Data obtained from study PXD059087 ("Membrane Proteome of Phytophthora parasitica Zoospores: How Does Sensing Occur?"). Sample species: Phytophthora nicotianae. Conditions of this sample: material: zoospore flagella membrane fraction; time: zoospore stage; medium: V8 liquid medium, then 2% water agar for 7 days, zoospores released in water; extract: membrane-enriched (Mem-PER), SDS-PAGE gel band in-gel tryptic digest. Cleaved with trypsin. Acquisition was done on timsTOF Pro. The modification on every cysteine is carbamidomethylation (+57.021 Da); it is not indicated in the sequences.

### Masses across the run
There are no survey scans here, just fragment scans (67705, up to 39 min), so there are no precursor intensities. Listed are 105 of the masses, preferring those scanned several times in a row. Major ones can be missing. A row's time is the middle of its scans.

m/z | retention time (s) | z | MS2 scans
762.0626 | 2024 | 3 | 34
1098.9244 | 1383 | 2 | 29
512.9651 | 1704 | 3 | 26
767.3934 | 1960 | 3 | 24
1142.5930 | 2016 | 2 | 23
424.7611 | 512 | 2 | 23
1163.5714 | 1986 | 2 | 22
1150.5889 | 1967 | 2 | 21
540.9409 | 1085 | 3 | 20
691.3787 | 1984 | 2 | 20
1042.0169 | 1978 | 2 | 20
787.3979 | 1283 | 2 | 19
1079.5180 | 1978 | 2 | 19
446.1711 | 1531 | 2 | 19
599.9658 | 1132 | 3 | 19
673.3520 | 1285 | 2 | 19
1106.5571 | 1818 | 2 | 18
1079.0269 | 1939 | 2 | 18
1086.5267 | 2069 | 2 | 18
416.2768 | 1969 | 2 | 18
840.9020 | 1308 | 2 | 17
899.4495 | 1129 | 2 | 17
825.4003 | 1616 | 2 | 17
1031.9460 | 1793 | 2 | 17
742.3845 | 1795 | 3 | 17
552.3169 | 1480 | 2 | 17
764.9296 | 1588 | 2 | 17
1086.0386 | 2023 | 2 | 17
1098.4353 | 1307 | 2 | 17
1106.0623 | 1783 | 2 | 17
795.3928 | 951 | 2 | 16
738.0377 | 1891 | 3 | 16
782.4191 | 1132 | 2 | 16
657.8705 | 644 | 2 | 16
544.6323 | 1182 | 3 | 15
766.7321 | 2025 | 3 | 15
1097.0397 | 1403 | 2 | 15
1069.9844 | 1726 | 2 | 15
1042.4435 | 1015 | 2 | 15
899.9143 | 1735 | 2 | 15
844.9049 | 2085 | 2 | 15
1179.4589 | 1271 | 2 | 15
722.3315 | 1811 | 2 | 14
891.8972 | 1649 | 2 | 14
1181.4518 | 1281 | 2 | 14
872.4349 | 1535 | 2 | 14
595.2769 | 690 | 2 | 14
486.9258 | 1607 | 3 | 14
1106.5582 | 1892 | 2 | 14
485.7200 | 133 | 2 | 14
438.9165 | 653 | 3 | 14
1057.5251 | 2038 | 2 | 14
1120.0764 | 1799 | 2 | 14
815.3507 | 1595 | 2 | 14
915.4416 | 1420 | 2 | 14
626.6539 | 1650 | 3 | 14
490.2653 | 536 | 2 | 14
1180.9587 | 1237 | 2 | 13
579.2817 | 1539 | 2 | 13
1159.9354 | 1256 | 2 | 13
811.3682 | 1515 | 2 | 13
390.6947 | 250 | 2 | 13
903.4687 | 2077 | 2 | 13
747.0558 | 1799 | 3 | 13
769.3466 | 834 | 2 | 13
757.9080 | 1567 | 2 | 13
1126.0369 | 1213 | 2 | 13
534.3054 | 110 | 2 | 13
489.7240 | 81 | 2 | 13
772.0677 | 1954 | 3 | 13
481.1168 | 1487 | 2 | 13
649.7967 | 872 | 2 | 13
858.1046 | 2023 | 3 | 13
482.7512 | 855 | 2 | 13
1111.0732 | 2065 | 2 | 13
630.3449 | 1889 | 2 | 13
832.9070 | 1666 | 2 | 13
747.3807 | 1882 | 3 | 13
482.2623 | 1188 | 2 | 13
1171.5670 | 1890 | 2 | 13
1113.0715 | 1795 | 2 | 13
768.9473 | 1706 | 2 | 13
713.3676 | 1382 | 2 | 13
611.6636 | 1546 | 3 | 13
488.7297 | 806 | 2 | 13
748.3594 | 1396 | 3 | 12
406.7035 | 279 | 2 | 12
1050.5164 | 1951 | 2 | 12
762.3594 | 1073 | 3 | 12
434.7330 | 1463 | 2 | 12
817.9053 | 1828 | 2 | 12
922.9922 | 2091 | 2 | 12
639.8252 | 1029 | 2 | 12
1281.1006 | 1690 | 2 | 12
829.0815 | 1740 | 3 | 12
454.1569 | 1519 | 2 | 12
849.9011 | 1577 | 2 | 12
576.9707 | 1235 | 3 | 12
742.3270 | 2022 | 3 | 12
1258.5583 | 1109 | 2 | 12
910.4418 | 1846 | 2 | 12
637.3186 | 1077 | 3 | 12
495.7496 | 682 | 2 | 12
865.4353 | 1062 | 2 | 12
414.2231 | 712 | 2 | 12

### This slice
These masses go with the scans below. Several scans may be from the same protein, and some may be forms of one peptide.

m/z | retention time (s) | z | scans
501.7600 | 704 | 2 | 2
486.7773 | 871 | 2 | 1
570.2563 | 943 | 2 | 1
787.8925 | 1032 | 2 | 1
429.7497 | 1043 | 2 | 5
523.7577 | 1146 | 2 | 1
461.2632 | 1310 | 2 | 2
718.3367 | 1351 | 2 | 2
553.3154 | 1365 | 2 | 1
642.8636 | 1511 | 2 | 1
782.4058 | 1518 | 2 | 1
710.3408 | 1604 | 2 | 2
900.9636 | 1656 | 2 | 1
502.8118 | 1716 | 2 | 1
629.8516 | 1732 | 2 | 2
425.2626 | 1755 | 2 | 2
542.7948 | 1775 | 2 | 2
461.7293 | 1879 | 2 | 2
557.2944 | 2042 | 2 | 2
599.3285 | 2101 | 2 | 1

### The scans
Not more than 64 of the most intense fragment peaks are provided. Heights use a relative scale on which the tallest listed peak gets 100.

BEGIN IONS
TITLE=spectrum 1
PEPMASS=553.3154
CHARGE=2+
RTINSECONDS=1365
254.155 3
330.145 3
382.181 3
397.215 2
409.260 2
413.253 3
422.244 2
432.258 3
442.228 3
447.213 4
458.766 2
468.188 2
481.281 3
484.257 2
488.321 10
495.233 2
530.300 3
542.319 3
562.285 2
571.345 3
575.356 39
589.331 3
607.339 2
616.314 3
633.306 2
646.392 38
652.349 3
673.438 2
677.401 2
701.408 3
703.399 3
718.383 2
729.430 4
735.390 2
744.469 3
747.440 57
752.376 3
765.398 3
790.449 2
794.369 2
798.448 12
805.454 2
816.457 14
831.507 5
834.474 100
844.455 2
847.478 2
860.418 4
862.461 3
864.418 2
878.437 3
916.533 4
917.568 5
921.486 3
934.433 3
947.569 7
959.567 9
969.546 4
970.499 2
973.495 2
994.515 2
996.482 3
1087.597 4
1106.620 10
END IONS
Assignments: b3-H2O = 254.155, b5-H2O = 442.228, y4 = 488.321, y5 = 575.356, y6 = 646.392, y7-H2O = 729.430, y7 = 747.440, y8-H2O = 816.457, y8 = 834.474
Top hit: ASISTASSLLR
Confidence: very high
From: phosphoribosylformylglycinamidine synthase (L914_08754, W2NF60)

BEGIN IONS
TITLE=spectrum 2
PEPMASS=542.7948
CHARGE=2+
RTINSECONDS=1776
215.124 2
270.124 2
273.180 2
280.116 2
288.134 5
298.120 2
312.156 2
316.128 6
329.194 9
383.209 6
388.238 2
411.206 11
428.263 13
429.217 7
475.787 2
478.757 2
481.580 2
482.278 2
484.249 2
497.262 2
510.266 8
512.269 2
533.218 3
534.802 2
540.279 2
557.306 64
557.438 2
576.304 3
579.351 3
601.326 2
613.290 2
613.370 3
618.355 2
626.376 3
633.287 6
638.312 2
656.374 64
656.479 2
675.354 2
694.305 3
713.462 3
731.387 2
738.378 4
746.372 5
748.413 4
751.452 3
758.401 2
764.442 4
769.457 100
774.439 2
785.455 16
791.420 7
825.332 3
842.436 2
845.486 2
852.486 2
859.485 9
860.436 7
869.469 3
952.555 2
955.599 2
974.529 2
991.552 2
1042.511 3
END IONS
Assignments: a2 = 288.134, b2-H2O = 298.120, b2 = 316.128, y3 = 329.194, b3-H2O = 411.206, y4 = 428.263, b3 = 429.217, y5-NH3 = 540.279, y5 = 557.306, y6 = 656.374, b6-H2O = 738.378, y7-H2O = 751.452, y7 = 769.457
Top hit: EWLVEVGPR
Confidence: very high
From: phosphoribosylformylglycinamidine synthase (L914_08754, W2NF60)

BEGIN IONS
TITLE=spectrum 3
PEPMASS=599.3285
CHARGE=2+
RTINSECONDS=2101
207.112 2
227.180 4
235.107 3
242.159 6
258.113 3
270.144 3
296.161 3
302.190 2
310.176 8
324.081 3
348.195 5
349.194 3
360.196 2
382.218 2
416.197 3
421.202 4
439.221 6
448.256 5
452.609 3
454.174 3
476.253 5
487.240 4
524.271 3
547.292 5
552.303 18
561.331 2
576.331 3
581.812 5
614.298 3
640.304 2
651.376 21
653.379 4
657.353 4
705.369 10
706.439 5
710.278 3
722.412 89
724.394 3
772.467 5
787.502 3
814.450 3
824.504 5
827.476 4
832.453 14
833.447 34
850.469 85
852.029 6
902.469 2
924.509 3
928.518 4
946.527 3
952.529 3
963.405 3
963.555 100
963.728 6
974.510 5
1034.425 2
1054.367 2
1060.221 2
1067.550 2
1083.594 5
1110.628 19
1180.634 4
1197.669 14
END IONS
Assignments: a2 = 207.112, b2 = 235.107, y2 = 310.176, b3 = 348.195, y3 = 439.221, a4 = 448.256, b4 = 476.253, b5 = 547.292, y4 = 552.303, y5 = 651.376, y6 = 722.412, y7-H2O = 832.453, y7-NH3 = 833.447, y7 = 850.469, y8-NH3 = 946.527, y8 = 963.555, y9 = 1110.628
Top hit: SFLQAVLEYK
Confidence: very high
From: Fructose 1 (AM588_10002151, W2KJN4)

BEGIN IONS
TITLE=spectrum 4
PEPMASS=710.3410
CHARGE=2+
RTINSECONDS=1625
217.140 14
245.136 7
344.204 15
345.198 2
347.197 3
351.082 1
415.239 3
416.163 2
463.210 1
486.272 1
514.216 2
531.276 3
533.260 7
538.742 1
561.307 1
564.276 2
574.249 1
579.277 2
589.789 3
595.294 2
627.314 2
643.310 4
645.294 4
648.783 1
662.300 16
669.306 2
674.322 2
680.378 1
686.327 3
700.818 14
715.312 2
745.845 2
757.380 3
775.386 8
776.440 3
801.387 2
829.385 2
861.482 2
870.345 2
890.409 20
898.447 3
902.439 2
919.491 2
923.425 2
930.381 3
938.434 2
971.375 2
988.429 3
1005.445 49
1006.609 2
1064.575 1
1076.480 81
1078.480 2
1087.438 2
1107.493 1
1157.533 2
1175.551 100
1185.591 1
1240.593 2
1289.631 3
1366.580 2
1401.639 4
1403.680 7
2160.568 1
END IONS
Assignments: a2 = 217.140, b2 = 245.136, b3 = 344.204, y3 = 347.197, b4 = 415.239, y5 = 533.260, y10++ = 538.742, y11-H2O++ = 579.277, b6 = 645.294, y6 = 662.300, y7-H2O = 757.380, y7 = 775.386, y8 = 890.409, y9-NH3 = 988.429, y9 = 1005.445, y10 = 1076.480, y11-H2O = 1157.533, y11 = 1175.551
Top hit: MIVADDLEDAAEK
Confidence: very high
From: Succinate--CoA ligase [ADP-forming] subunit beta, mitochondrial (L914_20686, W2HVT8)

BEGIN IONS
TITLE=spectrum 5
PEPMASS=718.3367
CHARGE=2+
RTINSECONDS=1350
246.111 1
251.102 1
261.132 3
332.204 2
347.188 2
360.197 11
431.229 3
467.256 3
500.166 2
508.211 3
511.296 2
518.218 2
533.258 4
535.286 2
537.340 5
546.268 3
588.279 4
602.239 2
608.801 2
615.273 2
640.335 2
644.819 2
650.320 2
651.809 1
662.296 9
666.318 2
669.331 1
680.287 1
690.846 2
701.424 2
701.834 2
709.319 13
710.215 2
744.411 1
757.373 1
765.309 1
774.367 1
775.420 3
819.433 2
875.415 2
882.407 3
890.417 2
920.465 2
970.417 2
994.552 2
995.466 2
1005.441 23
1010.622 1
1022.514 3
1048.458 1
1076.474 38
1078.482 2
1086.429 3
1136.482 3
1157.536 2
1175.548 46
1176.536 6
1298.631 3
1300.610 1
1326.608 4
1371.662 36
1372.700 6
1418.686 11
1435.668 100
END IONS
Compared with scan 4, the neutral mass is about 15.99 Da heavier. Shared peaks include that scan's y3, y5, y6, y8, y9, y10 and y11. Shifted by that mass: that scan's b3 to 360.197, b4 to 431.229.
Assignments: a3 = 332.204, y3 = 347.188, b3 = 360.197, b4 = 431.229, y5 = 533.258, b5 = 546.268, y11++ = 588.279, y12++ = 644.819, y6 = 662.296, precursor-H2O++ = 709.319, y7-H2O = 757.373, b7 = 774.367, y8 = 890.417, y9 = 1005.441, y10 = 1076.474, y11-H2O = 1157.536, y11 = 1175.548, precursor = 1435.668
Top hit: M(ox)IVADDLEDAAEK
Confidence: very high
From: Succinate--CoA ligase [ADP-forming] subunit beta, mitochondrial (L914_20686, W2HVT8)

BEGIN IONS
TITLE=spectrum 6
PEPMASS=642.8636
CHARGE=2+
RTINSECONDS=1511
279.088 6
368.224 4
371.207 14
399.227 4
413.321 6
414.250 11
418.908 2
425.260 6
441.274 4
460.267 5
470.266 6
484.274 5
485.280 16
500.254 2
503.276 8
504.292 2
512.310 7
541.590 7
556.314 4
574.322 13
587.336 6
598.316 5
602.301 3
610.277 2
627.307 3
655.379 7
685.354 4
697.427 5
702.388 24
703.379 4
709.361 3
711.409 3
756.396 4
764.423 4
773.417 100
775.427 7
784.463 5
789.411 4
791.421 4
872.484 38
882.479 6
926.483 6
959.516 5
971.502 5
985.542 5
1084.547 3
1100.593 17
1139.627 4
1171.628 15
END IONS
Assignments: internal-ADIV = 399.227, y9-H2O++ = 484.274, y4-H2O = 485.280, y4 = 503.276, b5 = 512.310, y5-H2O = 556.314, y5 = 574.322, y6-NH3 = 685.354, y6 = 702.388, b7 = 711.409, y7-NH3 = 756.396, b8-H2O = 764.423, y7 = 773.417, y8 = 872.484, y10 = 1100.593, y11 = 1171.628
Top hit: IADIVAQAEQVK
Confidence: very high
From: Succinate--CoA ligase [ADP-forming] subunit beta, mitochondrial (L914_20686, W2HVT8)

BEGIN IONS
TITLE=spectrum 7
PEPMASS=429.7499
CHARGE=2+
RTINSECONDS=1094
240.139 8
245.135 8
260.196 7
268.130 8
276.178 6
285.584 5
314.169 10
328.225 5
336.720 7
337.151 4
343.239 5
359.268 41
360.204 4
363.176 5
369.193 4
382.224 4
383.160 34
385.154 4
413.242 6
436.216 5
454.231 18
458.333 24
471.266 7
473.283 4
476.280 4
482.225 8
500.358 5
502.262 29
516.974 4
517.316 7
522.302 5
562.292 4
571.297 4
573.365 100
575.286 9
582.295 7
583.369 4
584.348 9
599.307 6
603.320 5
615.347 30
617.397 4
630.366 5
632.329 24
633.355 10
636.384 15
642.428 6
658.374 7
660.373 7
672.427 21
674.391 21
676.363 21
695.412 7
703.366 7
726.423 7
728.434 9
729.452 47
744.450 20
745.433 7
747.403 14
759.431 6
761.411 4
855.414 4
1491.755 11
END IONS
Assignments: y2 = 260.196, b3-H2O = 268.130, y6++ = 336.720, y3 = 359.268, b4-H2O = 383.160, internal-VDVV = 413.242, y4 = 458.333, b5-H2O = 482.225, y5 = 573.365, b6 = 599.307, y6 = 672.427, y7 = 729.452
Top hit: EGVDVVIK
Confidence: very high
From: Succinate--CoA ligase [ADP-forming] subunit beta, mitochondrial (L914_20686, W2HVT8)

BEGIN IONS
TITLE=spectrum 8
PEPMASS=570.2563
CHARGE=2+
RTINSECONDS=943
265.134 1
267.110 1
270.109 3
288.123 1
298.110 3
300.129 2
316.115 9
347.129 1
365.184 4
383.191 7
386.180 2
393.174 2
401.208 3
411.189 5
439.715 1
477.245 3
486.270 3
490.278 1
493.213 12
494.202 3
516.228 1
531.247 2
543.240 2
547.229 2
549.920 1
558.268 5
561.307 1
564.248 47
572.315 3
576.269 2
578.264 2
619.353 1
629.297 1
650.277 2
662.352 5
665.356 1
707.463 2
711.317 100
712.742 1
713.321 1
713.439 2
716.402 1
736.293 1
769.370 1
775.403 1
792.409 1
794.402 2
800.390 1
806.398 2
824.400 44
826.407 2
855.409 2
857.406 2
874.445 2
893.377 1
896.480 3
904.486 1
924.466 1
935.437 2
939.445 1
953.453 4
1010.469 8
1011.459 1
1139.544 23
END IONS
Assignments: a3 = 288.123, b3-H2O = 298.110, b3 = 316.115, b4-H2O = 411.189, y4 = 493.213, y5-NH3 = 547.229, y5 = 564.248, b5 = 576.269, b6-H2O = 629.297, y6 = 711.317, y7-H2O = 806.398, y7 = 824.400, y8-H2O = 935.437, y8 = 953.453, y9 = 1010.469
Top hit: EGEIFACDAK
Confidence: very high
From: Succinate--CoA ligase [ADP-forming] subunit beta, mitochondrial (L914_20686, W2HVT8)

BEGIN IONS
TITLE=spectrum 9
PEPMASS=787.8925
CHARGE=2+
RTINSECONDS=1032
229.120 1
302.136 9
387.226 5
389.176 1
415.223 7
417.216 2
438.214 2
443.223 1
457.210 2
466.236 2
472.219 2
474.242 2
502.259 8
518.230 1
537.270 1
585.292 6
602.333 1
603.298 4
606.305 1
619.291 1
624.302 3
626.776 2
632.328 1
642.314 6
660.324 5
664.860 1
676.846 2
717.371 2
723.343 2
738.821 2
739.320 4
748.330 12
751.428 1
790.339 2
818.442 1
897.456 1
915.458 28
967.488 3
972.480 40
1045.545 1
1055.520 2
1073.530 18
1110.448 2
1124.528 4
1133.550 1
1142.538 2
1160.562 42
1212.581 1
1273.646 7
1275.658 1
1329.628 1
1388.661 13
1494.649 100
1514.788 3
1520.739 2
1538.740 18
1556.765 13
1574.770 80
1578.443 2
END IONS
Assignments: internal-DI = 229.120, b3 = 302.136, a4 = 387.226, b4 = 415.223, b5 = 502.259, y10++ = 537.270, b6-H2O = 585.292, y5 = 602.333, b6 = 603.298, a7 = 632.328, b7-H2O = 642.314, b7 = 660.324, y8-H2O = 897.456, y8 = 915.458, y9 = 972.480, y10-H2O = 1055.520, y10 = 1073.530, y11-H2O = 1142.538, y11 = 1160.562, y12 = 1273.646, b13 = 1329.628, y13 = 1388.661, precursor = 1574.770
Top hit: SVDISTGPTDEQVAR
Confidence: very high
From: Succinate--CoA ligase [ADP-forming] subunit beta, mitochondrial (L914_20686, W2HVT8)

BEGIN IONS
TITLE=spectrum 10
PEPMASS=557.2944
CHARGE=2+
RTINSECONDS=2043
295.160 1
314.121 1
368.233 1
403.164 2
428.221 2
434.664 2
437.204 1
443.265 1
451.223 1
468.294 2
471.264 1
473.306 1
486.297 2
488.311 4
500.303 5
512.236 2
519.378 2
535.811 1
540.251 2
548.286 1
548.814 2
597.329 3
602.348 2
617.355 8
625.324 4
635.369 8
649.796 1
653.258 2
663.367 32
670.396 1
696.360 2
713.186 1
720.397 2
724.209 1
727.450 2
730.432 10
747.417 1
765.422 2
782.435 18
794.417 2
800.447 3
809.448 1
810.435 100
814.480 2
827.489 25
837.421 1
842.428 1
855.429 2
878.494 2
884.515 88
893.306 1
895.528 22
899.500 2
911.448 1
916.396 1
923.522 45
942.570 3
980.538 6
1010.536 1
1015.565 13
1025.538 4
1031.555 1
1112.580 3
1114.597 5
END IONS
Assignments: no assignments
Top hit: not identified
Part of the spectrum fits: VMGPLEDILK (2+, m/z 557.81): y4 = 488.311, y5 = 617.355, y6 = 730.432, y7 = 827.489, b8 = 855.429, y8 = 884.515

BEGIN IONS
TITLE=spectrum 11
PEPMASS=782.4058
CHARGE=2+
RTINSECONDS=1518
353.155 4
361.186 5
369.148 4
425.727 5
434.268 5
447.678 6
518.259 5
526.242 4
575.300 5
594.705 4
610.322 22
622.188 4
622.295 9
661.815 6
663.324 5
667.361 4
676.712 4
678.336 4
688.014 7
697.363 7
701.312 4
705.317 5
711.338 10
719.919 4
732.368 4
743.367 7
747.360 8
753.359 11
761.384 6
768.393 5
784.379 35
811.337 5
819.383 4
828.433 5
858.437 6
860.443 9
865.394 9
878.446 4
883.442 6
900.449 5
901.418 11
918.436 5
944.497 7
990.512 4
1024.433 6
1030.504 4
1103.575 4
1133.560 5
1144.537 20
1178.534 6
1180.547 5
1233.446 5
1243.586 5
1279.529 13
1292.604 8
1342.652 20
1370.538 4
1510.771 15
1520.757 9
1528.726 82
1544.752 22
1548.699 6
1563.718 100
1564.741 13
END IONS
Assignments: no assignments
Top hit: unidentified

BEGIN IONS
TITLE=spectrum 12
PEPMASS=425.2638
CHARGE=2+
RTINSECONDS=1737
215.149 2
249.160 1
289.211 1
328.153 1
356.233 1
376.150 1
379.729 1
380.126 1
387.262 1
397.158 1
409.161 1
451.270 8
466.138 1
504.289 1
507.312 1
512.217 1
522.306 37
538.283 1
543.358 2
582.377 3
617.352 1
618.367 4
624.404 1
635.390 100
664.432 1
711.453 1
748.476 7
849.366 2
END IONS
Assignments: y3 = 451.270, y4-H2O = 504.289, y4 = 522.306, y5-NH3 = 618.367, y5 = 635.390, y6 = 748.476
Top hit: TLLAYLR
Confidence: high
From: phosphoribosylformylglycinamidine synthase (L914_08754, W2NF60)

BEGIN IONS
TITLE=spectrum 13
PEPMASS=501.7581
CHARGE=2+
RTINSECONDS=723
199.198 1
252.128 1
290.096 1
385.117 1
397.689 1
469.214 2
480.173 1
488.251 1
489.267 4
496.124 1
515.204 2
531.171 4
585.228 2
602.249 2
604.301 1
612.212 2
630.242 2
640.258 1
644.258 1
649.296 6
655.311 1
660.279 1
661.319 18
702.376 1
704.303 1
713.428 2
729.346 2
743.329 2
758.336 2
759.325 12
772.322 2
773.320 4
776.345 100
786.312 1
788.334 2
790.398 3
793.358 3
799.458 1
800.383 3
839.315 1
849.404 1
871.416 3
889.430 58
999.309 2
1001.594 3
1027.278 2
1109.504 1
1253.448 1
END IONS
Assignments: y4 = 489.267, y5 = 604.301, y6 = 661.319, y7-H2O = 758.336, y7-NH3 = 759.325, y7 = 776.345, y8-H2O = 871.416, y8 = 889.430
Top hit: ILDGDDQVK
Confidence: very high
From: Succinate--CoA ligase [ADP-forming] subunit beta, mitochondrial (L914_20686, W2HVT8)

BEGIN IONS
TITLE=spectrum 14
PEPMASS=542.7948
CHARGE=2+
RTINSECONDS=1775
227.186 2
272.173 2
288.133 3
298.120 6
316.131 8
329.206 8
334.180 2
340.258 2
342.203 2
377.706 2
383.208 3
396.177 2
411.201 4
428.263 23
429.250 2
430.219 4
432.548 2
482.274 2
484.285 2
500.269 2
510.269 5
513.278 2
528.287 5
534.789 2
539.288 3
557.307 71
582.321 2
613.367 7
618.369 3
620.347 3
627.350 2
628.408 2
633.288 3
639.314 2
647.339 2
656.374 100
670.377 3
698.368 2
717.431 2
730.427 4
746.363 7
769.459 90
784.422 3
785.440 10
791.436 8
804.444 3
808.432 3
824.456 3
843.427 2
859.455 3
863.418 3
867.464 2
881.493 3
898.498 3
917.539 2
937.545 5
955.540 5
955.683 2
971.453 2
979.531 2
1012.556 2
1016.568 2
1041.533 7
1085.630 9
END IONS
Same precursor as scan 2 and at about the same time. Recurring here: scan 2's b2, y4, y5, y6 and y7.
Assignments: y2 = 272.173, a2 = 288.133, b2-H2O = 298.120, b2 = 316.131, internal-LVE = 342.203, b3-H2O = 411.201, y4 = 428.263, b4-H2O = 510.269, b4 = 528.287, y5 = 557.307, b5-H2O = 639.314, y6 = 656.374, y7 = 769.459, y8 = 955.540
Top hit: EWLVEVGPR
Confidence: very high
From: phosphoribosylformylglycinamidine synthase (L914_08754, W2NF60)

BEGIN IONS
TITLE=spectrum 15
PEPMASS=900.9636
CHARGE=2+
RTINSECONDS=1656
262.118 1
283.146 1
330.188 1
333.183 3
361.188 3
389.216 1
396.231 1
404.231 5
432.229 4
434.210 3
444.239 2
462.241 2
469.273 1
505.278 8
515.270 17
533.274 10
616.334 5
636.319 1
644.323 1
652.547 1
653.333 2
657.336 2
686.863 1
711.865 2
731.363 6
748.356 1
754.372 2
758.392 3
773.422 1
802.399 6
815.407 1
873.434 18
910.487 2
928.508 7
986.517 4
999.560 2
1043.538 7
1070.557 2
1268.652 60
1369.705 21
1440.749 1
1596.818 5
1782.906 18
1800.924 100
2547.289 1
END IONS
Assignments: b3 = 262.118, b4 = 361.188, a5 = 404.231, b5 = 432.229, a6 = 505.278, b6-H2O = 515.270, b6 = 533.274, y6 = 616.334, y15-H2O++ = 711.865, y7 = 731.363, b8 = 758.392, y8 = 802.399, b9 = 815.407, y9 = 873.434, b10-H2O = 910.487, y10 = 986.517, y11 = 1043.538, b12 = 1070.557, y13 = 1268.652, y14 = 1369.705, y15 = 1440.749, y17 = 1596.818, precursor = 1800.924
Top hit: GFGVATPQGIAADTPAEAK
Confidence: very high
From: Succinate--CoA ligase [ADP-forming] subunit beta, mitochondrial (L914_20686, W2HVT8)

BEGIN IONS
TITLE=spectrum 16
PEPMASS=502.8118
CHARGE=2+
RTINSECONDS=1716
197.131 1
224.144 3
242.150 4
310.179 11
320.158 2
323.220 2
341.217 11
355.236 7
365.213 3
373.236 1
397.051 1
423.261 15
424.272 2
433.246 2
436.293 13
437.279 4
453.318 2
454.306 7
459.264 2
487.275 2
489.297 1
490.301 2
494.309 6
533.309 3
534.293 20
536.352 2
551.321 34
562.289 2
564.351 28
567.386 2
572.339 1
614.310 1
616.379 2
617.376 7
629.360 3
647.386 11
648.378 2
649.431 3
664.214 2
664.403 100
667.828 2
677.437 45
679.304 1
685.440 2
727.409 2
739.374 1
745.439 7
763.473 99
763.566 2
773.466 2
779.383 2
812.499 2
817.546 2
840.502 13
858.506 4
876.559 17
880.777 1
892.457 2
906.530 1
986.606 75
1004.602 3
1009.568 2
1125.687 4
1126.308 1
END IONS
Assignments: b2 = 242.150, y2 = 310.179, b3 = 341.217, internal-LQL = 355.236, y3 = 423.261, b4-H2O = 436.293, b4-NH3 = 437.279, b4 = 454.306, y4-H2O = 533.309, y4-NH3 = 534.293, y4 = 551.321, b5-H2O = 564.351, y5-NH3 = 647.386, y5 = 664.403, b6-H2O = 677.437, y6 = 763.473, b7-H2O = 840.502, b7 = 858.506, y7 = 876.559
Top hit: QLVLQLYK
Confidence: very high
From: SAYSvFN domain-containing protein (L917_13865, W2KQX9)

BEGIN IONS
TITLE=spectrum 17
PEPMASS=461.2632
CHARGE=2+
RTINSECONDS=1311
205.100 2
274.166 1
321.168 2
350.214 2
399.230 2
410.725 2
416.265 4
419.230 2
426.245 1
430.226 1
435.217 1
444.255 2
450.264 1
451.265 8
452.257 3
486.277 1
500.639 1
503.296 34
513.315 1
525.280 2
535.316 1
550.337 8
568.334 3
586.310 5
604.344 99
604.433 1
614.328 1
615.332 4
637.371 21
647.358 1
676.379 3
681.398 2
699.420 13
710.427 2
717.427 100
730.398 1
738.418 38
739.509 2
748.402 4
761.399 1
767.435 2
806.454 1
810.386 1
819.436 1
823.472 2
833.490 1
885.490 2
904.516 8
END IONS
Assignments: b2 = 205.100, y6-H2O++ = 350.214, y3 = 416.265, b4 = 419.230, precursor-H2O++ = 452.257, y4 = 503.296, y5 = 604.344, y6-H2O = 699.420, y6 = 717.427
Top hit: GFLTSQLR
Confidence: very high
From: SAYSvFN domain-containing protein (L917_13865, W2KQX9)

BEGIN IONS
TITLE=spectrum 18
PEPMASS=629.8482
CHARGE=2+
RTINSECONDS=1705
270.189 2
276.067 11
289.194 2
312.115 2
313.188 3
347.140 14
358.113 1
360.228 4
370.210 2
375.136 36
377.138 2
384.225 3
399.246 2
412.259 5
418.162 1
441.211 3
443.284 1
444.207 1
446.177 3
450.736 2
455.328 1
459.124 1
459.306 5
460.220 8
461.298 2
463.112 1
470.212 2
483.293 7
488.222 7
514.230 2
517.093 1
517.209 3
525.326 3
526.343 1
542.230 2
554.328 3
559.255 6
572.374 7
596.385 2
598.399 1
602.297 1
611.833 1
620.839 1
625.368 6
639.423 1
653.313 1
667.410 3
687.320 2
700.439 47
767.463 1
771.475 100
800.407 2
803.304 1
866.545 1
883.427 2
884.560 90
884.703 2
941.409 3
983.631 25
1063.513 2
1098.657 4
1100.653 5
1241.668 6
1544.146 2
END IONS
Assignments: b2 = 276.067, y3 = 289.194, internal-IAAG = 313.188, a3 = 347.140, y4 = 360.228, b3 = 375.136, b4-H2O = 470.212, b4 = 488.222, b5 = 559.255, y6 = 572.374, precursor-H2O++ = 620.839, b7 = 687.320, y8 = 700.439, y9 = 771.475, b8 = 800.407, y10 = 884.560, y11 = 983.631, y12 = 1098.657
Top hit: CDVIAAGIVAAAK
Confidence: very high
From: Succinate--CoA ligase [ADP-forming] subunit beta, mitochondrial (L914_20686, W2HVT8)

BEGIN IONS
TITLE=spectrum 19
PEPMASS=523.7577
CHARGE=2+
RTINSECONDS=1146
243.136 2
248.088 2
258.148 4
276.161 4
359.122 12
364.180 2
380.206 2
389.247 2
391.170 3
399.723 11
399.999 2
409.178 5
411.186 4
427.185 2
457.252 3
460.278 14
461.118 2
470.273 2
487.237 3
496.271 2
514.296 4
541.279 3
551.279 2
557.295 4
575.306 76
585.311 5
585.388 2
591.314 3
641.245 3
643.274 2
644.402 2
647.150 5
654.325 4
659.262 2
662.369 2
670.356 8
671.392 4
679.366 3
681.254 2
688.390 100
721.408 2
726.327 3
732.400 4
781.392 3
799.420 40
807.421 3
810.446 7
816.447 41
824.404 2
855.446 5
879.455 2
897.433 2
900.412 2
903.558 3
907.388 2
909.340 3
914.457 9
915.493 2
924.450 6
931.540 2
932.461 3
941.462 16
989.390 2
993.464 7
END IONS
Assignments: internal-LE = 243.136, y2-H2O = 258.148, b3 = 359.122, y3 = 389.247, y7-H2O++ = 399.723, y4 = 460.278, y5-H2O = 557.295, y5 = 575.306, b6-NH3 = 641.245, y6 = 688.390, y7-NH3 = 799.420, y7 = 816.447, y8-NH3 = 914.457
Top hit: DDQLDALEK
Confidence: very high
From: SAYSvFN domain-containing protein (L917_13865, W2KQX9)

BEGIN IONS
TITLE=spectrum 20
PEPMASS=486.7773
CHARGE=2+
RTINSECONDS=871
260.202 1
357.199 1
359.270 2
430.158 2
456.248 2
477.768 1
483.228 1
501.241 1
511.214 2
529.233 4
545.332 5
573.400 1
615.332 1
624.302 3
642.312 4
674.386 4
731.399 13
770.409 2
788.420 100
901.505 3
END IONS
Assignments: y2 = 260.202, y7-H2O++ = 357.199, y3 = 359.270, precursor-H2O++ = 477.768, y5 = 545.332, y7 = 731.399, y8-H2O = 770.409, y8 = 788.420, y9 = 901.505
Top hit: ALGGEGEVLK
Confidence: very high
From: Succinate--CoA ligase [ADP-forming] subunit beta, mitochondrial (L914_20686, W2HVT8)

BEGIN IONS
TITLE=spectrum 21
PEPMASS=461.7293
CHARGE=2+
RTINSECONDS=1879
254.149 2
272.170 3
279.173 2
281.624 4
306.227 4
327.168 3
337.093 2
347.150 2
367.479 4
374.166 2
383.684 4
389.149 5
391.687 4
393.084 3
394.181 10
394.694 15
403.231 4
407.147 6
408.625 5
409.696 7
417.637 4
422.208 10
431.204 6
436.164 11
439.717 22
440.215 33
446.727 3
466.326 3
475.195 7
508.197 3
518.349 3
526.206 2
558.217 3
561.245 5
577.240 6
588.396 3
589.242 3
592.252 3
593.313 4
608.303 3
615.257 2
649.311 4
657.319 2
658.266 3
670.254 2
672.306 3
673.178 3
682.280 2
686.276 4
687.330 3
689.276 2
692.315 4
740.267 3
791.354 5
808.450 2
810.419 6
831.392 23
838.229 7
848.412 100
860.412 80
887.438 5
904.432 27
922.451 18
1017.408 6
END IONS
Assignments: no assignments
Top hit: no confident match

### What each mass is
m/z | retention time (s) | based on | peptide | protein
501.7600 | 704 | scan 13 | ILDGDDQVK | Succinate--CoA ligase [ADP-forming] subunit beta, mitochondrial (W2HVT8)
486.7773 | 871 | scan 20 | ALGGEGEVLK | Succinate--CoA ligase [ADP-forming] subunit beta, mitochondrial (W2HVT8)
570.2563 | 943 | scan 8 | EGEIFACDAK | Succinate--CoA ligase [ADP-forming] subunit beta, mitochondrial (W2HVT8)
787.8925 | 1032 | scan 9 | SVDISTGPTDEQVAR | Succinate--CoA ligase [ADP-forming] subunit beta, mitochondrial (W2HVT8)
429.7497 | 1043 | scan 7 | EGVDVVIK | Succinate--CoA ligase [ADP-forming] subunit beta, mitochondrial (W2HVT8)
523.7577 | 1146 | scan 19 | DDQLDALEK | SAYSvFN domain-containing protein (W2KQX9)
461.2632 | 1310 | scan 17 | GFLTSQLR | SAYSvFN domain-containing protein (W2KQX9)
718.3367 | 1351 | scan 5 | M(ox)IVADDLEDAAEK | Succinate--CoA ligase [ADP-forming] subunit beta, mitochondrial (W2HVT8)
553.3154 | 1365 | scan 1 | ASISTASSLLR | phosphoribosylformylglycinamidine synthase (W2NF60)
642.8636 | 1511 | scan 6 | IADIVAQAEQVK | Succinate--CoA ligase [ADP-forming] subunit beta, mitochondrial (W2HVT8)
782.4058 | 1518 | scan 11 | unassigned | -
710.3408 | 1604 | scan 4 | MIVADDLEDAAEK | Succinate--CoA ligase [ADP-forming] subunit beta, mitochondrial (W2HVT8)
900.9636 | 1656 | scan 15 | GFGVATPQGIAADTPAEAK | Succinate--CoA ligase [ADP-forming] subunit beta, mitochondrial (W2HVT8)
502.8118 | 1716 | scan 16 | QLVLQLYK | SAYSvFN domain-containing protein (W2KQX9)
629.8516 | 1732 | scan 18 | CDVIAAGIVAAAK | Succinate--CoA ligase [ADP-forming] subunit beta, mitochondrial (W2HVT8)
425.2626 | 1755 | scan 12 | TLLAYLR | phosphoribosylformylglycinamidine synthase (W2NF60)
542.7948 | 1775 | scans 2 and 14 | EWLVEVGPR | phosphoribosylformylglycinamidine synthase (W2NF60)
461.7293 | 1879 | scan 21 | unassigned | -
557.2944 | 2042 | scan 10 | unassigned | -
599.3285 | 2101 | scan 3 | SFLQAVLEYK | Fructose 1 (W2KJN4)

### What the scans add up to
- Scans 1, 2, 12 and 14: 3 peptides of phosphoribosylformylglycinamidine synthase (L914_08754, W2NF60). These scans cover residues 12-22, 36-42 and 109-117 of its 1365 residues.
- Scans 4, 5, 6, 7, 8, 9, 13, 15, 18 and 20: 9 peptides of Succinate--CoA ligase [ADP-forming] subunit beta, mitochondrial (L914_20686, W2HVT8). These scans cover residues 38-56, 67-74, 183-197, 201-210, 241-250, 339-347, 360-372, 403-415 and 419-430 of its 437 residues.
- Scans 16, 17 and 19: 3 peptides of SAYSvFN domain-containing protein (L917_13865, W2KQX9). These scans cover residues 54-62, 79-86 and 110-117 of its 381 residues.